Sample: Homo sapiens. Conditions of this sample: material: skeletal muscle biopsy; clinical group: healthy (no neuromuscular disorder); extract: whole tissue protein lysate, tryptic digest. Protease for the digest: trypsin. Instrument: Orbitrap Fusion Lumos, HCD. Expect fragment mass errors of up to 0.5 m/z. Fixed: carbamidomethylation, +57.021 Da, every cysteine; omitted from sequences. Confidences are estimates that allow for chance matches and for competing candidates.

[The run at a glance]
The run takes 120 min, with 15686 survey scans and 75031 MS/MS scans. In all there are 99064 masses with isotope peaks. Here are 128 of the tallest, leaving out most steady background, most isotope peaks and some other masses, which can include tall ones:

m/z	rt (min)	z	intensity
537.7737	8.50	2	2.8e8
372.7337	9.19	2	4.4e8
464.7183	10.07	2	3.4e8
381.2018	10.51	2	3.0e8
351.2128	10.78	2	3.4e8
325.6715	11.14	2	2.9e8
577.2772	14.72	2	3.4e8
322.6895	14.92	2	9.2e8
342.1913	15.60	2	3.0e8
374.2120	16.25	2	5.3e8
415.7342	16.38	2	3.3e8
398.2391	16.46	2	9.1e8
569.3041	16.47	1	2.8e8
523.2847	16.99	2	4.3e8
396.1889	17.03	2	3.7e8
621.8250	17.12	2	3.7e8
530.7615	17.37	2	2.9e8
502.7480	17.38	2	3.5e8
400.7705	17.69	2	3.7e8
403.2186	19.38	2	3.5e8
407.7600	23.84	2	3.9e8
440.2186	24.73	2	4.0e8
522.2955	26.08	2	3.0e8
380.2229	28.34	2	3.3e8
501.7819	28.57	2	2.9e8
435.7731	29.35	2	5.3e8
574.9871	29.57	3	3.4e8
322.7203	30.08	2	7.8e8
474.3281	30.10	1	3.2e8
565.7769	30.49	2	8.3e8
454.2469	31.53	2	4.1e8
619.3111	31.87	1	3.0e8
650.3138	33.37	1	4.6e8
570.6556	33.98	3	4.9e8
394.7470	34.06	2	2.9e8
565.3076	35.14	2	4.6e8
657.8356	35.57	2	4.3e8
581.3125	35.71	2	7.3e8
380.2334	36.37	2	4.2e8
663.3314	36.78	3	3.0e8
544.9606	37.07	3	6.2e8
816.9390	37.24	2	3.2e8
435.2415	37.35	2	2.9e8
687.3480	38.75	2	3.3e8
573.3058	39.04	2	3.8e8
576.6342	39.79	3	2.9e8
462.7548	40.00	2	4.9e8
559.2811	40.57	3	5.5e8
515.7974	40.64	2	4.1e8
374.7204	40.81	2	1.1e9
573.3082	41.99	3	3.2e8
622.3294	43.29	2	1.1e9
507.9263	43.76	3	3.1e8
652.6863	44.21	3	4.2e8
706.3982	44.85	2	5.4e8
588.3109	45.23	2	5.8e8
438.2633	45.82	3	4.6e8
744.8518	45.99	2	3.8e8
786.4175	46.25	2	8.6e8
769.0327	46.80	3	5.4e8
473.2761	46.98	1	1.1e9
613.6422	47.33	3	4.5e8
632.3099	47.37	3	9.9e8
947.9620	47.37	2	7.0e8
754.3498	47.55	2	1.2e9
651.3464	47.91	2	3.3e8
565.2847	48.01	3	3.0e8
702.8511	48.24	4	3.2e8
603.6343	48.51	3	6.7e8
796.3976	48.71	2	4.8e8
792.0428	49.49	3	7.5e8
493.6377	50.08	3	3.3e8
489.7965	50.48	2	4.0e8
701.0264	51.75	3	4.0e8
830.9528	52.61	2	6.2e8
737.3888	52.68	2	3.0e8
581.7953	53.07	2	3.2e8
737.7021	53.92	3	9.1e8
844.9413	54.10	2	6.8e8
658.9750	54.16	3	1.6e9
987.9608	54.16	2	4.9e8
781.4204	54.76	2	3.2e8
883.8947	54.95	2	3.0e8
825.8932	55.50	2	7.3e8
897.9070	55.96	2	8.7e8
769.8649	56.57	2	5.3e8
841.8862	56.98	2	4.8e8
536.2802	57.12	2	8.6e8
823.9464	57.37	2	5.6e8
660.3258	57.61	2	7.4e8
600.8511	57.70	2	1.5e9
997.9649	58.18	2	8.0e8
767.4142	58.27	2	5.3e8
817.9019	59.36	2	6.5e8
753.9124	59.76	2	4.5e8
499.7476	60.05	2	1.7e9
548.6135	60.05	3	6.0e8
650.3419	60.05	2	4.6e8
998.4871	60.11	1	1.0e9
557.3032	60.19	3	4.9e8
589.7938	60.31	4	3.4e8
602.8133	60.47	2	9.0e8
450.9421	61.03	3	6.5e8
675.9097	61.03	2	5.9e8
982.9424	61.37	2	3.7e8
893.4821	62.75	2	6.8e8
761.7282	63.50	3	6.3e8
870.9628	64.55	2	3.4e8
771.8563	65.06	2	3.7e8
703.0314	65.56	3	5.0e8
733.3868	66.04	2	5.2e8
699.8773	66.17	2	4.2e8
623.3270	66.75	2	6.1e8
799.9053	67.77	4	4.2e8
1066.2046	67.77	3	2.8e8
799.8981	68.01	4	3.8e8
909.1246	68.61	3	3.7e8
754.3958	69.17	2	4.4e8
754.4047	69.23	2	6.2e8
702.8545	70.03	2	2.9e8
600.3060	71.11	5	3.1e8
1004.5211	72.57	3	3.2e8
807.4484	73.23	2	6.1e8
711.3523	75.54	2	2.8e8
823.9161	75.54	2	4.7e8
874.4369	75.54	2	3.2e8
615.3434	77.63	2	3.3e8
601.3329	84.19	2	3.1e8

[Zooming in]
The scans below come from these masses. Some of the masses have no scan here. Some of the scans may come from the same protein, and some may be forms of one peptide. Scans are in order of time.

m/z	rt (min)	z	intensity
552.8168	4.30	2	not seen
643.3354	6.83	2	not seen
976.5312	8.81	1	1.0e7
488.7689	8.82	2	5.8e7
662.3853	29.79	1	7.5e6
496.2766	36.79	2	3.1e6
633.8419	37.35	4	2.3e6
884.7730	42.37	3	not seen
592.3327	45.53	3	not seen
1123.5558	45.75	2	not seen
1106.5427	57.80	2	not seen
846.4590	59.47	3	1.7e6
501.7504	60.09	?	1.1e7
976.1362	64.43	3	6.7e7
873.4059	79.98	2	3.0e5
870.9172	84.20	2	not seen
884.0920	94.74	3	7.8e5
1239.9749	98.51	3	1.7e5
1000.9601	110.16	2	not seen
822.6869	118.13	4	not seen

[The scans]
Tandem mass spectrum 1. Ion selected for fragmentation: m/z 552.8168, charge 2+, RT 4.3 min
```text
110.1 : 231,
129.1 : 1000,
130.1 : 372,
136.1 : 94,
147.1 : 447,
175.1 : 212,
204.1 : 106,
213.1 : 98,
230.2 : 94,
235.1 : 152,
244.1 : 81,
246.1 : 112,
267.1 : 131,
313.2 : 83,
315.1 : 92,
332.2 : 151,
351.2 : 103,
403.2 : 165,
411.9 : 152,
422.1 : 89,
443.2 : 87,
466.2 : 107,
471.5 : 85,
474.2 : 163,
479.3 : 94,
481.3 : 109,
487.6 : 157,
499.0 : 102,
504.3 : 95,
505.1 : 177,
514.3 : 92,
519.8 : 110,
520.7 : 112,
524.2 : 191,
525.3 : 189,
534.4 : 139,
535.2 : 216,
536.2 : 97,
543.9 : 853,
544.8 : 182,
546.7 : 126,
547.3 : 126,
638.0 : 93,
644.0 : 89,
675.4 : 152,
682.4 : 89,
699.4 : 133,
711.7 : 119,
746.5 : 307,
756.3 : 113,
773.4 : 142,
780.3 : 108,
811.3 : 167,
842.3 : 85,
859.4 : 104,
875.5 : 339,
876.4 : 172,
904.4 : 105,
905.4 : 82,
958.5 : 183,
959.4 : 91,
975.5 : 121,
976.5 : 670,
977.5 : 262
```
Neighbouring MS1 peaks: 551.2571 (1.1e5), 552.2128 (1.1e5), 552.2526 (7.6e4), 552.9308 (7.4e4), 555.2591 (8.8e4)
Likeliest peptide: KTEAGATVTVK
Match confidence: very strong
Other candidates: -
Fragment ions:
ion	m/z
y1	147.1
y2	246.1
y5	547.3
y7	675.4
y8	746.5
y9	875.5
y10	976.5
b2	230.2
b9	859.4
b10	958.5
y1-H2O	129.1
b2-NH3	213.1
precursor-H2O 2+	543.9
y9 isotope	876.4
b10 isotope	959.4
y10 isotope	977.5

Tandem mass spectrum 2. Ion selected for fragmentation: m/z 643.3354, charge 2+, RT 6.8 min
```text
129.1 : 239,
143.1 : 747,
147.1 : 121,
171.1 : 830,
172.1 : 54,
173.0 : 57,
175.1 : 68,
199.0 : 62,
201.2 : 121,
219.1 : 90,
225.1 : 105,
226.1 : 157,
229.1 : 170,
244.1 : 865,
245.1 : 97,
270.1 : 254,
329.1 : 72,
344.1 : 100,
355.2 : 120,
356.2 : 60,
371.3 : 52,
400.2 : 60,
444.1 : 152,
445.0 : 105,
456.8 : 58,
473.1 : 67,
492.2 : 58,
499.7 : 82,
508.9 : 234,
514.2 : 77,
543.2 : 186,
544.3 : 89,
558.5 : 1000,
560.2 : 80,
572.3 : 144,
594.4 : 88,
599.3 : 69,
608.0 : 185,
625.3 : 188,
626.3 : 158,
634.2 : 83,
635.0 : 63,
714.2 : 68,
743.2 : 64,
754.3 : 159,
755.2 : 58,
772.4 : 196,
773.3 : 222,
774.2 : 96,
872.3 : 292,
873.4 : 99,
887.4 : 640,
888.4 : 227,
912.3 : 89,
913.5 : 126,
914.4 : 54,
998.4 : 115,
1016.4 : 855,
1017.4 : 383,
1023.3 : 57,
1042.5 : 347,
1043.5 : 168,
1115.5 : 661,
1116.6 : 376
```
Likeliest peptide: AVVEDEAKAEPK
Match confidence: very strong
Other candidates: -
Fragment ions:
ion	m/z
y1	147.1
y2	244.1
y5	572.3
y7	772.4
y8	887.4
y9	1016.4
y9 2+	508.9
y10	1115.5
y10 2+	558.5
y11 2+	608.0
b2	171.1
b3	270.1
b5	514.2
b7	714.2
b9	913.5
b10	1042.5
y1-H2O	129.1
y2-H2O	226.1
y3-H2O	355.2
y9-H2O	998.4
b6-H2O	625.3
a2	143.1
a4	371.3
y4 or y8 2+	444.1
precursor-H2O 2+	634.2
y8 isotope	888.4
b9 isotope	914.4
y9 isotope	1017.4
b10 isotope	1043.5
y10 isotope	1116.6

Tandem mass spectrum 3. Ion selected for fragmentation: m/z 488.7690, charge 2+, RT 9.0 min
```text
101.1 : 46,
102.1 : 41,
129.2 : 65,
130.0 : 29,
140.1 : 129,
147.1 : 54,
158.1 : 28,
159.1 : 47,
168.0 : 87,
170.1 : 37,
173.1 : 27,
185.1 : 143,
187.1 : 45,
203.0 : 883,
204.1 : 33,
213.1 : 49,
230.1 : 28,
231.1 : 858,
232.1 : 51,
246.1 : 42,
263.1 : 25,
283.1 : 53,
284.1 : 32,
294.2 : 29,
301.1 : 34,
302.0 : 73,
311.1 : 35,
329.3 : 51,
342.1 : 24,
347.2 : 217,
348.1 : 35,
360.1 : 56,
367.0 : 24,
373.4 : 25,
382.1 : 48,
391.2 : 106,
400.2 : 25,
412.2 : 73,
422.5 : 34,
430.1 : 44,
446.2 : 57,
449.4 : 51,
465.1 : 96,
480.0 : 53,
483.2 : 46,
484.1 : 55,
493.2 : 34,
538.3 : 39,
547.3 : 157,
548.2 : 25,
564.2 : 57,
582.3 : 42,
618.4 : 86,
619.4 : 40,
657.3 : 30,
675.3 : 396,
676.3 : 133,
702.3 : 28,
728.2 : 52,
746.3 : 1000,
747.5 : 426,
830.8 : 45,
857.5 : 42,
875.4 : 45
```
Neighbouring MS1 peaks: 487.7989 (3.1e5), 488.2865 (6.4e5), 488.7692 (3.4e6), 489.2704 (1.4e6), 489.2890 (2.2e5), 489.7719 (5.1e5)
Against scan 1, this peptide measures about 128.10 Da lighter. Shared peaks include that scan's y1, y2, y5, y7, y8 and y9.
Likeliest peptide: TEAGATVTVK
Match confidence: very strong
Other candidates: -
Fragment ions:
ion	m/z
y1	147.1
y2	246.1
y3	347.2
y4	446.2
y5	547.3
y6	618.4
y7	675.3
y8	746.3
y9	875.4
b2	231.1
b3	302.0
b5	430.1
y7-H2O	657.3
y9-H2O	857.5
b2-H2O	213.1
b5-H2O	412.2
a2	203.0
y5 isotope	548.2
y6 isotope	619.4
y7 isotope	676.3
y8 isotope	747.5

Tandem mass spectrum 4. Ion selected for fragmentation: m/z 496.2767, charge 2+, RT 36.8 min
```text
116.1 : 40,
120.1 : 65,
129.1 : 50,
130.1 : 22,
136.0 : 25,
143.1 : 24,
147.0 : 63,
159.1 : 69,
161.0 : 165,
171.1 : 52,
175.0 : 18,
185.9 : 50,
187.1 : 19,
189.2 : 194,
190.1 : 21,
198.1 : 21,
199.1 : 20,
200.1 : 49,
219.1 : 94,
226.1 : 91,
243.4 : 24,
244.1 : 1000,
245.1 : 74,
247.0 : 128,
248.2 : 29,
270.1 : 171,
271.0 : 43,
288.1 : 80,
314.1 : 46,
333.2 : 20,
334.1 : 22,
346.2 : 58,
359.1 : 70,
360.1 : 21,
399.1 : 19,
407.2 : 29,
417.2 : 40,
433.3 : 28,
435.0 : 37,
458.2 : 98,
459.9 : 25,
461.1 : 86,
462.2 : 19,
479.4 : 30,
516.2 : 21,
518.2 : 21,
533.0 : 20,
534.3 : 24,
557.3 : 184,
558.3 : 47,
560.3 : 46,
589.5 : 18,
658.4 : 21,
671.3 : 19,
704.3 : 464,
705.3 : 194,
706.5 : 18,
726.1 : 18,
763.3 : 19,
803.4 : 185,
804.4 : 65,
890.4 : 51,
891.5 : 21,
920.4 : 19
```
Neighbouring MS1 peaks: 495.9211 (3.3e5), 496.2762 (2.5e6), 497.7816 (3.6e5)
Likeliest peptide: TSVFVVDPK
Match confidence: very strong
Other candidates: -
Fragment ions:
ion	m/z
y1	147.0
y2	244.1
y3	359.1
y4	458.2
y5	557.3
y6	704.3
y7	803.4
y8	890.4
b2	189.2
b3	288.1
b5	534.3
y1-H2O	129.1
y2-H2O	226.1
b2-H2O	171.1
b3-H2O	270.1
b4-H2O	417.2
b5-H2O	516.2
a2	161.0
a4	407.2
immonium F	120.1
y3 isotope	360.1
y5 isotope	558.3
y6 isotope	705.3
y7 isotope	804.4
y8 isotope	891.5

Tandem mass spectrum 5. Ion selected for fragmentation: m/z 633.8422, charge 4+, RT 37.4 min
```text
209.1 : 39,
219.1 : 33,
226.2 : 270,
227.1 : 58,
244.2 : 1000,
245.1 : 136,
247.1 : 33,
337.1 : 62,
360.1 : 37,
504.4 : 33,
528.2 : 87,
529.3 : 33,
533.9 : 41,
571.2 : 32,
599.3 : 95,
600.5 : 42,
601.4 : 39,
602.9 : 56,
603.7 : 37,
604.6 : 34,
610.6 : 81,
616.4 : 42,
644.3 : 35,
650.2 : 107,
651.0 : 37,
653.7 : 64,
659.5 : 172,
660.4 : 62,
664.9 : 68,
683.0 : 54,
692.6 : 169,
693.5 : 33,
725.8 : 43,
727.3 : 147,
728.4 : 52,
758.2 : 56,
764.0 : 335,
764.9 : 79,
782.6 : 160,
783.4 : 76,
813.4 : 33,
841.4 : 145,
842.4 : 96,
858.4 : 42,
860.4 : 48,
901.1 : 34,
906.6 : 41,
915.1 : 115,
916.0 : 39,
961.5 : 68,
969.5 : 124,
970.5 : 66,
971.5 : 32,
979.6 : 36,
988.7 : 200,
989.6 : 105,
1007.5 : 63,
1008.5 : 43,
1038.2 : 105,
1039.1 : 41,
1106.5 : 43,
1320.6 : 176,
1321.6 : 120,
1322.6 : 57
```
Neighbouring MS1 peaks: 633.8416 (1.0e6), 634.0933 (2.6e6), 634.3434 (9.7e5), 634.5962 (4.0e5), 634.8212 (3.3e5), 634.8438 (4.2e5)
Likeliest peptide: ERIEAQNKPFDAK[+14.0157]TSVFVVDPK
Match confidence: weak
Other candidates: ERIEAQNKPFDAKTSVFVVD[+14.0157]PK (very weak)
Fragment ions (top candidate):
ion	m/z
y2	244.2
y14 2+	782.6
b4	528.2
b5	599.3
b6	727.3
b7	841.4
b8	969.5
b9 2+	533.9
b11 2+	664.9
b16 2+	915.1
b16 3+	610.6
b17 2+	988.7
b17 3+	659.5
b18 2+	1038.2
b18 3+	692.6
b20 3+	764.0
y2-H2O	226.2
b4 isotope	529.3
b5 isotope	600.5
b6 isotope	728.4
b7 isotope	842.4
b8 isotope	970.5

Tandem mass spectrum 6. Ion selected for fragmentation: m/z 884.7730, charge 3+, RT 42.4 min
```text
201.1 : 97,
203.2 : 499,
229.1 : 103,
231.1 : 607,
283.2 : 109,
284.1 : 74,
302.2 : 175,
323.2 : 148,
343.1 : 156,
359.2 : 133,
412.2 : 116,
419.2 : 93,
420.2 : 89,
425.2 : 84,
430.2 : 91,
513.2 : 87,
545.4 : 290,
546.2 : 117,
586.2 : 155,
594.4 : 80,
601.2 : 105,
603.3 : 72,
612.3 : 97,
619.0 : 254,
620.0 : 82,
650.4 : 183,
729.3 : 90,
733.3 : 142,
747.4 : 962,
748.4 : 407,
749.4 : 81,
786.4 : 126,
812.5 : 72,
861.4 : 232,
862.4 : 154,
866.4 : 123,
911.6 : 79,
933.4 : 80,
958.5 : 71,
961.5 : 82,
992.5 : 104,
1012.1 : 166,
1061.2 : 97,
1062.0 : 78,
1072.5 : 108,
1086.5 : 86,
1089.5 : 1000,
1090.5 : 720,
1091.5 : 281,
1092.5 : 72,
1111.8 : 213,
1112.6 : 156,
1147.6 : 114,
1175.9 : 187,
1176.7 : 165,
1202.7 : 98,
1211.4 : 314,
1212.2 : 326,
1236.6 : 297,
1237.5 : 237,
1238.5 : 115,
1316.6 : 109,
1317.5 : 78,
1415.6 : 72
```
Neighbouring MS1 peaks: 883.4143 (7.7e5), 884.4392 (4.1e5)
Likeliest peptide: TEAGATVTVKDDQVFPMNPPKYDK via the M+1 peak
Match confidence: moderate
Other candidates: TEAGATVTVKDDQ[+0.9840]VFPMNPPKYDK (very weak)
Fragment ions (top candidate):
ion	m/z
y3	425.2
y5	650.4
y6	747.4
y7	861.4
y8	992.5
y9	1089.5
y9 2+	545.4
y10	1236.6
y10 2+	619.0
y15 2+	911.6
y16 2+	961.5
y18 2+	1061.2
y19 2+	1111.8
y21 2+	1175.9
y22 2+	1211.4
b2	231.1
b3	302.2
b4	359.2
b5	430.2
b10	958.5
b13	1316.6
b14	1415.6
y6-H2O	729.3
y9-NH3	1072.5
b5-H2O	412.2
b6-H2O	513.2
b7-H2O	612.3
b9-H2O	812.5
a2	203.2
b12-NH3 2+ or b12-H2O 2+	586.2
y6 isotope	748.4
y7 isotope	862.4
y9 isotope	1090.5
y10 isotope	1237.5
b13 isotope	1317.5

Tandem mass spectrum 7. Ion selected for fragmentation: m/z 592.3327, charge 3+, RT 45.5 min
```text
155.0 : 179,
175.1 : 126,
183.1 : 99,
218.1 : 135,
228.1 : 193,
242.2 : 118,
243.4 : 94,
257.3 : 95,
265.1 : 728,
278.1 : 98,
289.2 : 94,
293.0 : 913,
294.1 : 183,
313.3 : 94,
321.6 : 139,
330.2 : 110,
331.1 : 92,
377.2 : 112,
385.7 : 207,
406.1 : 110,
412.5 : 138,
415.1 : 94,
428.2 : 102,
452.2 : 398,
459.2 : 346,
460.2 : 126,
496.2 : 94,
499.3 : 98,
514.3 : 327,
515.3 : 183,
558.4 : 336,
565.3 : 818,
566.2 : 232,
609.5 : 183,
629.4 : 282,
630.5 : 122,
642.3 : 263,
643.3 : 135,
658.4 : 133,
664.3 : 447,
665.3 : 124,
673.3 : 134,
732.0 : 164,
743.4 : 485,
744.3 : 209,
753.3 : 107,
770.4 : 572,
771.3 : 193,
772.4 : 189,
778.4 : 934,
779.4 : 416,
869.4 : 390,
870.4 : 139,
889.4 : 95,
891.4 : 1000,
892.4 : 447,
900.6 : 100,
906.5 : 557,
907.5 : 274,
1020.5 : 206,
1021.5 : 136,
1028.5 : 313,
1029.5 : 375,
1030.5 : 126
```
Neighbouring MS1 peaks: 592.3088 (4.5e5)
Likeliest peptide: KGQTVQQVYNAVGALAK
Match confidence: very strong
Other candidates: -
Fragment ions:
ion	m/z
y2	218.1
y5	459.2
y6	558.4
y7	629.4
y8	743.4
y9	906.5
b4	415.1
b5	514.3
b6	642.3
b6 2+	321.6
b7	770.4
b7 2+	385.7
b8	869.4
b11 2+	609.5
y9-NH3	889.4
b5-H2O	496.2
b7-NH3	753.3
y5 isotope	460.2
y7 isotope	630.5
b6 isotope	643.3
y8 isotope	744.3
b7 isotope	771.3
b8 isotope	870.4
y9 isotope	907.5

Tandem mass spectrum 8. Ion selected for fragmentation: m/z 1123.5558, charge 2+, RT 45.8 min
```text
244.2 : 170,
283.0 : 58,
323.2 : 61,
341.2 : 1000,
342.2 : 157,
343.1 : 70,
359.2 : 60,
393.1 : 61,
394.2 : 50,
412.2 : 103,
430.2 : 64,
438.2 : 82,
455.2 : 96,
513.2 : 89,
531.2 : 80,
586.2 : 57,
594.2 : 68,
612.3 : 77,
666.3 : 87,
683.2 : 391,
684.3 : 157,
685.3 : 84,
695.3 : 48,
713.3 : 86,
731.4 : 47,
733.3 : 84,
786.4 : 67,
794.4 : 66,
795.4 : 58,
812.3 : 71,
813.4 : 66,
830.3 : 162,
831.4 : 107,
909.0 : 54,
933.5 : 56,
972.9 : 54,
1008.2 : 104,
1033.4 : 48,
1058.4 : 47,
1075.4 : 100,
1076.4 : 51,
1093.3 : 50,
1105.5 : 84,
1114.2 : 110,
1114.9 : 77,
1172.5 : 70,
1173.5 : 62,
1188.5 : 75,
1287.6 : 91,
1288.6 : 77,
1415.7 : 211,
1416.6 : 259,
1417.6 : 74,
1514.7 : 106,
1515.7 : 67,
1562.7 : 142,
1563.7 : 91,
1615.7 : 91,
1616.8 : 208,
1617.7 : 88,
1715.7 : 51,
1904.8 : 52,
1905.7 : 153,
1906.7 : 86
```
Likeliest peptide: TEAGATVTVKDDQ[+0.9840]VFPMNPPK
Match confidence: very weak
Other candidates: TEAGATVTVKDDQVFPMN[+0.9840]PPK (very weak)
Fragment ions (top candidate):
ion	m/z
y2	244.2
y3	341.2
y4	455.2
y5	586.2
y6	683.2
y9	1058.4
y14	1616.8
y15	1715.7
y16 2+	909.0
y18 2+	972.9
b4	359.2
b5	430.2
b6	531.2
b8	731.4
b12	1188.5
b18	1905.7
y3-H2O	323.2
y4-NH3	438.2
y6-NH3	666.3
b5-H2O	412.2
b6-H2O	513.2
b7-H2O	612.3
b8-H2O	713.3
y7 or b9	830.3
y12 or b14	1416.6
y6 isotope	684.3
y14 isotope	1617.7
b18 isotope	1906.7

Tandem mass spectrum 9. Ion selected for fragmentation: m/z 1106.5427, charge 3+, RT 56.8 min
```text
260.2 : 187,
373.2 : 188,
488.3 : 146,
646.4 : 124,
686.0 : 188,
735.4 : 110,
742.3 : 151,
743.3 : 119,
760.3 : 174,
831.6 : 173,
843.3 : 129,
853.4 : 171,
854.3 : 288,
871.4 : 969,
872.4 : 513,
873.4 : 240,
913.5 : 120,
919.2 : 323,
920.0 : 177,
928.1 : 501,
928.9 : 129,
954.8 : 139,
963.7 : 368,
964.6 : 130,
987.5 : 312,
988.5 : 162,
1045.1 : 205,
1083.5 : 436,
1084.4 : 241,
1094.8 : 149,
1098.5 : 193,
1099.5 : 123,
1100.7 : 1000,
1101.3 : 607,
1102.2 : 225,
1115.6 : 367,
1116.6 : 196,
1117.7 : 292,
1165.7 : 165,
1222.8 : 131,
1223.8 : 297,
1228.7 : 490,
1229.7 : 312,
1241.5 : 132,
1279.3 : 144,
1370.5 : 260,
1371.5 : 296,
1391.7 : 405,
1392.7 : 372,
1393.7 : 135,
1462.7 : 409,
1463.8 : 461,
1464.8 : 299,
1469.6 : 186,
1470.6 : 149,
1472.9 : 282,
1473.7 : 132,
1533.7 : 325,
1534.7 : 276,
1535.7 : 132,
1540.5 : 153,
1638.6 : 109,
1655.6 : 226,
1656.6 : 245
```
Likeliest peptide: QREEQAEPDGTEVADKAAYLQNLNSADLLK via the M+1 peak
Match confidence: weak
Other candidates: QREEQAEPDGTEVADKAAYLQN[+0.9840]LNSADLLK (very weak); QREEQAEPDGTEVADKAAYLQ[+0.9840]NLNSADLLK (very weak)
Fragment ions (top candidate):
ion	m/z
y2	260.2
y3	373.2
y4	488.3
y6	646.4
y7	760.3
y9	987.5
y10	1115.6
y11	1228.7
y12	1391.7
y13	1462.7
y14	1533.7
y15 2+	831.6
y21 2+	1117.7
y23 2+	1223.8
b6	742.3
b7	871.4
b9	1083.5
b11	1241.5
b12	1370.5
b12 2+	686.0
b13	1469.6
b13 2+	735.4
b14	1540.5
b15	1655.6
b17 2+	928.1
b18 2+	963.7
b19 2+	1045.1
b20 2+	1101.3
b21 2+	1165.7
b22 2+	1222.8
b27 2+	1472.9
y10-NH3	1098.5
b7-NH3	854.3
b27-H2O 2+	1463.8
a7	843.3
b23 2+ or y24-H2O 2+	1279.3
b7 isotope	872.4
y9 isotope	988.5
b9 isotope	1084.4
y10-NH3 isotope	1099.5
y10 isotope	1116.6
y11 isotope	1229.7
y12 isotope	1392.7
b13 isotope	1470.6
y14 isotope	1534.7
b15 isotope	1656.6

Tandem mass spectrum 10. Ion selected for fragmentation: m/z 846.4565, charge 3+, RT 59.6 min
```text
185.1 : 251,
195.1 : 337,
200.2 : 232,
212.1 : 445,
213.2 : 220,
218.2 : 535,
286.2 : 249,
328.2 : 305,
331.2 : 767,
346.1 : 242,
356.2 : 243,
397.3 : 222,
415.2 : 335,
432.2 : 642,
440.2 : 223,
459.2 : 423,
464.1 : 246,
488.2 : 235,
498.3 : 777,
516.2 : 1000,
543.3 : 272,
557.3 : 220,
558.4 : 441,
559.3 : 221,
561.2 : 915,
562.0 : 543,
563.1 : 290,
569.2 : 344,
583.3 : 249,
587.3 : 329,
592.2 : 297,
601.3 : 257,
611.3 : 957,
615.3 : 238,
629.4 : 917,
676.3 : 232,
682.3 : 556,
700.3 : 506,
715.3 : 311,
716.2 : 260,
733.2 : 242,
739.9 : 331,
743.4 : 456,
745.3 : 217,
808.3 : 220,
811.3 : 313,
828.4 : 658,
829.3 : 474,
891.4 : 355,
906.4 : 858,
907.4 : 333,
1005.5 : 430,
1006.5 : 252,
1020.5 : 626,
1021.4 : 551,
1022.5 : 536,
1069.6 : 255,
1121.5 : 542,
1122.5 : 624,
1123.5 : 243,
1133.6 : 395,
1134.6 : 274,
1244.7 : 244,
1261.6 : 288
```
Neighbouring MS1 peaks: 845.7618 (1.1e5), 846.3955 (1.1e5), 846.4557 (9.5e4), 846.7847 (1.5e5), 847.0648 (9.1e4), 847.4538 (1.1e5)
Compared with scan 7, the neutral mass is about 762.37 Da heavier. Shared peaks include that scan's y2, y5, y6, y7, y8 and y9.
Likeliest peptide: VGNEYVTKGQTVQQVYNAVGALAK
Match confidence: strong
Other candidates: -
Fragment ions:
ion	m/z
y2	218.2
y3	331.2
y5	459.2
y6	558.4
y7	629.4
y8	743.4
y9	906.4
y10	1005.5
y11	1133.6
y12	1261.6
y20 2+	1069.6
b8	891.4
y2-H2O	200.2
y12-NH3	1244.7
b7-H2O	745.3
y9 isotope	907.4
y10 isotope	1006.5
y11 isotope	1134.6

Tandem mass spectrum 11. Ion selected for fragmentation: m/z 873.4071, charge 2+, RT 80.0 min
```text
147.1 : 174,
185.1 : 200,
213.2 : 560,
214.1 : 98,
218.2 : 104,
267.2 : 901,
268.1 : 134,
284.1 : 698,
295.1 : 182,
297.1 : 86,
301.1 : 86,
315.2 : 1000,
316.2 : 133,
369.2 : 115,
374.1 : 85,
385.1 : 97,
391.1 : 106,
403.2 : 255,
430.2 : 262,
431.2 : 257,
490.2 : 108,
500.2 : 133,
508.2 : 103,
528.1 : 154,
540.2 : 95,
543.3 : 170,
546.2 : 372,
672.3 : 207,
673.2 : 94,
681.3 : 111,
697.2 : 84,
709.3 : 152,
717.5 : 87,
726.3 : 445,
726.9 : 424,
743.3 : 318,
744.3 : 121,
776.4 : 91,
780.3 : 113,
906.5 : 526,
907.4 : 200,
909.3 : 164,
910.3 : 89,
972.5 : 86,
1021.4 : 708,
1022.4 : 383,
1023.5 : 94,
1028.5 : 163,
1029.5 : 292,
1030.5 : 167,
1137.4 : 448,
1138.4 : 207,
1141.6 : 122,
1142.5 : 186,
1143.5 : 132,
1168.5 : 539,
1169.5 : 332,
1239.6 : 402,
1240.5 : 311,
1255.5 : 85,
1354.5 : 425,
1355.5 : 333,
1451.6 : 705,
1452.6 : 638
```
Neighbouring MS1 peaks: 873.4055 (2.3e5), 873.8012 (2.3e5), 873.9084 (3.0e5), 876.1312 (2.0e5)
Likeliest peptide: FFPDAFDYAELDPAK
Match confidence: very strong
Other candidates: -
Fragment ions:
ion	m/z
y1	147.1
y2	218.2
y3	315.2
y4	430.2
y5	543.3
y6	672.3
y7	743.3
y8	906.5
y9	1021.4
y10	1168.5
y11	1239.6
y12	1354.5
y13	1451.6
y13 2+	726.3
b2	295.1
y3-H2O	297.1
b3-H2O	374.1
b4-NH3	490.2
a2	267.2
y6 isotope	673.2
y7 isotope	744.3
y8 isotope	907.4
y9 isotope	1022.4
y10 isotope	1169.5
y11 isotope	1240.5
y12 isotope	1355.5
y13 isotope	1452.6

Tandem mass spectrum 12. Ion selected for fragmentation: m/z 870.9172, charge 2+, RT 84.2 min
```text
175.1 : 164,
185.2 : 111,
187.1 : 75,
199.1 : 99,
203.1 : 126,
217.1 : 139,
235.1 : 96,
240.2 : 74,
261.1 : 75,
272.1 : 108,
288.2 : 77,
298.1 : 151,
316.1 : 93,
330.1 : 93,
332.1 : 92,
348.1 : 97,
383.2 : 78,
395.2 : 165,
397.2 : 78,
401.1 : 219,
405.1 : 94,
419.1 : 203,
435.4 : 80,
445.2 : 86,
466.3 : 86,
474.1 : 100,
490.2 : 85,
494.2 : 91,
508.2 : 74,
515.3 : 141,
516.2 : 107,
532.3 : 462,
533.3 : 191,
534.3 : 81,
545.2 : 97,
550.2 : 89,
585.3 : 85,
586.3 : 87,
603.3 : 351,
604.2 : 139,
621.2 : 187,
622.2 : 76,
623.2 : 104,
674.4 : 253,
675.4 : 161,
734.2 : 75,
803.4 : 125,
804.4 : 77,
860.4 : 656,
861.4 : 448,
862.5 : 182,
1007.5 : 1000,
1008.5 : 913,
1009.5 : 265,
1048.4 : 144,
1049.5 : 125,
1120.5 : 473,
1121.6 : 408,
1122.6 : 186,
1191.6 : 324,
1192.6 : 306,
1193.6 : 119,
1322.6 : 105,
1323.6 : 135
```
Likeliest peptide: SDSEMAIFGEAAPFLR
Match confidence: very strong
Other candidates: -
Fragment ions:
ion	m/z
y2	288.2
y3	435.4
y4	532.3
y5	603.3
y6	674.4
y7	803.4
y8	860.4
y9	1007.5
y10	1120.5
y11	1191.6
y12	1322.6
b2	203.1
b4	419.1
b5	550.2
b6	621.2
b7	734.2
y4-NH3	515.3
y5-H2O	585.3
y5-NH3	586.3
b2-H2O	185.2
b3-H2O	272.1
b4-H2O	401.1
y1 or a2	175.1
y4 isotope	533.3
y5 isotope	604.2
b6 isotope	622.2
y7 isotope	804.4
y8 isotope	861.4
y10 isotope	1121.6
y11 isotope	1192.6

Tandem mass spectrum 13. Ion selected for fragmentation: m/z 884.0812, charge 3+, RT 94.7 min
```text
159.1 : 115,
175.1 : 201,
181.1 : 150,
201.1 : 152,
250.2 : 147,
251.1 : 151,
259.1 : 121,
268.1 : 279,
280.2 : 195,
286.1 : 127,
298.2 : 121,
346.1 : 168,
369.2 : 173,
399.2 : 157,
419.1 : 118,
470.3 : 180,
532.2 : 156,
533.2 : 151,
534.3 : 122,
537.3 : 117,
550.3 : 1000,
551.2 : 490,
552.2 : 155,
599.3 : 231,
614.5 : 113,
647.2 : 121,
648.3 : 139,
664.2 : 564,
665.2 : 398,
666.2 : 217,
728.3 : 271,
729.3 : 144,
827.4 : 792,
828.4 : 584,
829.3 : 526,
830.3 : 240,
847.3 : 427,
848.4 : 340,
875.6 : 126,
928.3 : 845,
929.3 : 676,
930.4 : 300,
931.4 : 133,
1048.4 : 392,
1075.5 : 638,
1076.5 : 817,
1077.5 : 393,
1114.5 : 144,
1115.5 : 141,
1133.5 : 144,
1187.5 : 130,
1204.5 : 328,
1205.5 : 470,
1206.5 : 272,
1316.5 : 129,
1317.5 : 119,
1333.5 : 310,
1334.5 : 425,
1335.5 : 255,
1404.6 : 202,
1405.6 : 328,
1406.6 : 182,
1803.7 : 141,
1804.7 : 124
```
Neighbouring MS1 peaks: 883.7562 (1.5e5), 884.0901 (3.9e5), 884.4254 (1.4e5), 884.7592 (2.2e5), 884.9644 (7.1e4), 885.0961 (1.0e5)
Likeliest peptide: unknown

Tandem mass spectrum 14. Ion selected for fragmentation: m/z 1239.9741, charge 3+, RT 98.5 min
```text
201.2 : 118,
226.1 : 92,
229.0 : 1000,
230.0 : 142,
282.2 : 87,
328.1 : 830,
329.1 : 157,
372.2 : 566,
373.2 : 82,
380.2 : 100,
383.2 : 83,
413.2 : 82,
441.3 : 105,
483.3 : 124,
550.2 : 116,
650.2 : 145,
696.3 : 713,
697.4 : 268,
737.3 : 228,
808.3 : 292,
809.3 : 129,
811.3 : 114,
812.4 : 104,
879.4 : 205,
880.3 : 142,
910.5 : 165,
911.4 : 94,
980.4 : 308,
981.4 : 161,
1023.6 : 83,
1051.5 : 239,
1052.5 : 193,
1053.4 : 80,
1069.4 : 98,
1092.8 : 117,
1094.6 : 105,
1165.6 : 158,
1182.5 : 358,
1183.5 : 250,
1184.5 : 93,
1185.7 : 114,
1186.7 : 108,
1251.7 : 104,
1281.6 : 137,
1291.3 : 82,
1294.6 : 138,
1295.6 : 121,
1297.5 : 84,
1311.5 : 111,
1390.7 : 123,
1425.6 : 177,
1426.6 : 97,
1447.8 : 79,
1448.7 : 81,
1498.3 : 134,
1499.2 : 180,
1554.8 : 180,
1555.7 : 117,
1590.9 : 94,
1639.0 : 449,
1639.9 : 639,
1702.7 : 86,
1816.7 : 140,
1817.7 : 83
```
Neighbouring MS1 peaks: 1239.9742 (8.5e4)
Likeliest peptide: VEVLPALTDNYMYLVIDDETKEAAIVDPVQPQK via the M+1 peak
Match confidence: strong
Other candidates: -
Fragment ions:
ion	m/z
y3	372.2
y6	696.3
y7	811.3
y8	910.5
y9	1023.6
y10	1094.6
y11	1165.6
y12	1294.6
y22 2+	1251.7
y25 2+	1447.8
y26 2+	1498.3
y27 2+	1554.8
y29 2+	1639.0
y29 3+	1092.8
b2	229.0
b3	328.1
b4	441.3
y4-NH3	483.3
a2	201.2
a4	413.2
y3 isotope	373.2
y6 isotope	697.4
y8 isotope	911.4
y12 isotope	1295.6

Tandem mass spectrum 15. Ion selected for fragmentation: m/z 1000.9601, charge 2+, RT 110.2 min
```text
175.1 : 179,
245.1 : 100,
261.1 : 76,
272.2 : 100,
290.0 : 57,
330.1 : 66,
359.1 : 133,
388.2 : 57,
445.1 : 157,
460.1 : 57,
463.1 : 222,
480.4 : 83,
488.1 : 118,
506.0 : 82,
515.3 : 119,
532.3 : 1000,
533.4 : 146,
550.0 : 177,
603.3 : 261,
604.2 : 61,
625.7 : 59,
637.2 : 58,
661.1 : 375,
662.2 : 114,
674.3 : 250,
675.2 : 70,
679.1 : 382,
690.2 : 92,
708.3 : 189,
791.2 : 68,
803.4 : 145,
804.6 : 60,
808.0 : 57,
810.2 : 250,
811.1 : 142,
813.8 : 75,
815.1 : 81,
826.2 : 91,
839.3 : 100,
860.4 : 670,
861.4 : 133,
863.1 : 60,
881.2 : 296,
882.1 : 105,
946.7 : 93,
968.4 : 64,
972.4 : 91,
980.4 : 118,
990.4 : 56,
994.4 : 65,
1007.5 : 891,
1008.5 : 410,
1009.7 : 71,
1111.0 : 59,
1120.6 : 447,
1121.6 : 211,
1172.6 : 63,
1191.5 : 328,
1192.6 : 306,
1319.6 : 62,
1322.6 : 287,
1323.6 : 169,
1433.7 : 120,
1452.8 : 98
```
Relative to scan 12, the neutral mass is about 260.09 Da heavier. The peaks in common include that scan's y5, y6, y7, y8, y9, y10, y11 and y12. Shifted by that mass: that scan's b2 to 463.1 (b4 here), b4 to 679.1 (b6 here), b5 to 810.2 (b7 here), b6 to 881.2 (b8 here), b7 to 994.4 (b9 here).
Likeliest peptide: [+42.0106]-MSSDSEMAIFGEAAPFLR
Match confidence: very strong
Other candidates: -
Fragment ions:
ion	m/z
y1	175.1
y4	532.3
y5	603.3
y6	674.3
y7	803.4
y8	860.4
y9	1007.5
y10	1120.6
y11	1191.5
y12	1322.6
b2	261.1
b4	463.1
b5	550.0
b6	679.1
b7	810.2
b8	881.2
b9	994.4
y4-NH3	515.3
y9-NH3	990.4
y13-H2O	1433.7
b3-H2O	330.1
b4-H2O	445.1
b6-H2O	661.1
b8-H2O	863.1
y4 isotope	533.4
y5 isotope	604.2
b6-H2O isotope	662.2
y6 isotope	675.2
b7 isotope	811.1
y8 isotope	861.4
b8 isotope	882.1
y9 isotope	1008.5
y10 isotope	1121.6
y11 isotope	1192.6
y12 isotope	1323.6

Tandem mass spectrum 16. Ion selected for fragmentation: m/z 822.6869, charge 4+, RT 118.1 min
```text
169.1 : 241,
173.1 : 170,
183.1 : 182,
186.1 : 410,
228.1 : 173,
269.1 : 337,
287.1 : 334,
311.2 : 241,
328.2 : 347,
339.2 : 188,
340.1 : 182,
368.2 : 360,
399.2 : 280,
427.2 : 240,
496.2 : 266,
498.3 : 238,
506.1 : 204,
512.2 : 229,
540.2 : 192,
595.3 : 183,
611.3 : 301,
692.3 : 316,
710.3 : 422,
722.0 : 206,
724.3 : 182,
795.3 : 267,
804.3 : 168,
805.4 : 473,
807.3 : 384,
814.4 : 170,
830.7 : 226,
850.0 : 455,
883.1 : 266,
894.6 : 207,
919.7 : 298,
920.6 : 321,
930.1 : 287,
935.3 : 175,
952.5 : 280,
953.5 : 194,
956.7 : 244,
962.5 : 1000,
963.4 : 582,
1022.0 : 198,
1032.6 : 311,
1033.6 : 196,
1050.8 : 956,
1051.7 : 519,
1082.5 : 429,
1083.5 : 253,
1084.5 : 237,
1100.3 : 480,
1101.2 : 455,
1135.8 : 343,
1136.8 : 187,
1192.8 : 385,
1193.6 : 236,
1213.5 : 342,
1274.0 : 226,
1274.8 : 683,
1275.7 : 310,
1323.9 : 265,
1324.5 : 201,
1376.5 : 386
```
Likeliest peptide: GQTVQQVYNAVGALAKAVYDKMFLWMVTR
Match confidence: strong
Other candidates: -
Fragment ions:
ion	m/z
y4	506.1
y5	692.3
y6	805.4
y7	952.5
y13 2+	830.7
y14 2+	894.6
y15 2+	930.1
y17 2+	1022.0
y18 2+	1050.8
y19 2+	1100.3
y20 2+	1135.8
y21 2+	1192.8
y22 2+	1274.0
y22 3+	850.0
y23 2+	1323.9
y23 3+	883.1
b2	186.1
b3	287.1
b2-NH3	169.1
b3-H2O	269.1
b4-H2O	368.2
b5-H2O	496.2
b7-NH3	724.3
y7 isotope	953.5

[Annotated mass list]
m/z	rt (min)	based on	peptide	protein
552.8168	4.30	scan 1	KTEAGATVTVK	MYH1 (or a close relative)
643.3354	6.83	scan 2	AVVEDEAKAEPK	SMTNL1
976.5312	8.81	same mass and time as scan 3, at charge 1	TEAGATVTVK	MYH1 (or a close relative)
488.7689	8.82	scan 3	TEAGATVTVK	MYH1 (or a close relative)
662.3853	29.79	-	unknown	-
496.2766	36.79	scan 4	TSVFVVDPK	MYH1 (or a close relative)
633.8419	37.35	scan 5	ERIEAQNKPFDAK[+14.0157]TSVFVVDPK (only a guess)	MYH1 (or a close relative), if the peptide is right
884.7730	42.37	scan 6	TEAGATVTVKDDQVFPMNPPKYDK via the M+1 peak (uncertain)	MYH1, if the peptide is right
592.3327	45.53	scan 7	KGQTVQQVYNAVGALAK	MYH1 (or a close relative)
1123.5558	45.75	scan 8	TEAGATVTVKDDQ[+0.9840]VFPMNPPK (only a guess)	MYH1, if the peptide is right
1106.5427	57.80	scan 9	QREEQAEPDGTEVADKAAYLQNLNSADLLK via the M+1 peak (modification uncertain)	MYH1
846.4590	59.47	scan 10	VGNEYVTKGQTVQQVYNAVGALAK	MYH1 (or a close relative)
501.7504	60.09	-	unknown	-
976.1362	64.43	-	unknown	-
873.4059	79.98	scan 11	FFPDAFDYAELDPAK	SMTNL1
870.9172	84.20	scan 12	SDSEMAIFGEAAPFLR	MYH1 (or a close relative)
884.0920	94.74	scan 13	unknown	-
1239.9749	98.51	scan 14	VEVLPALTDNYMYLVIDDETKEAAIVDPVQPQK via the M+1 peak	HAGH
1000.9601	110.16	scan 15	[+42.0106]-MSSDSEMAIFGEAAPFLR	MYH1 (or a close relative)
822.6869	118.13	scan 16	GQTVQQVYNAVGALAKAVYDKMFLWMVTR	MYH1

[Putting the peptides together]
- Scans 1, 3, 4, 7, 9, 10, 12, 15 and 16: 9 peptides of Myosin-1 (MYH1, P12882). These scans cover residues 1-18, 36-44, 63-73, 371-400 and 409-445 of its 1939 residues. 7 of the peptides could also come from a close relative. Scans 5, 6 and 8 may belong here too.
- Scans 2 and 11: 2 peptides of Smoothelin-like protein 1 (SMTNL1, A8MU46). These scans cover residues 205-216 and 420-434 of its 494 residues.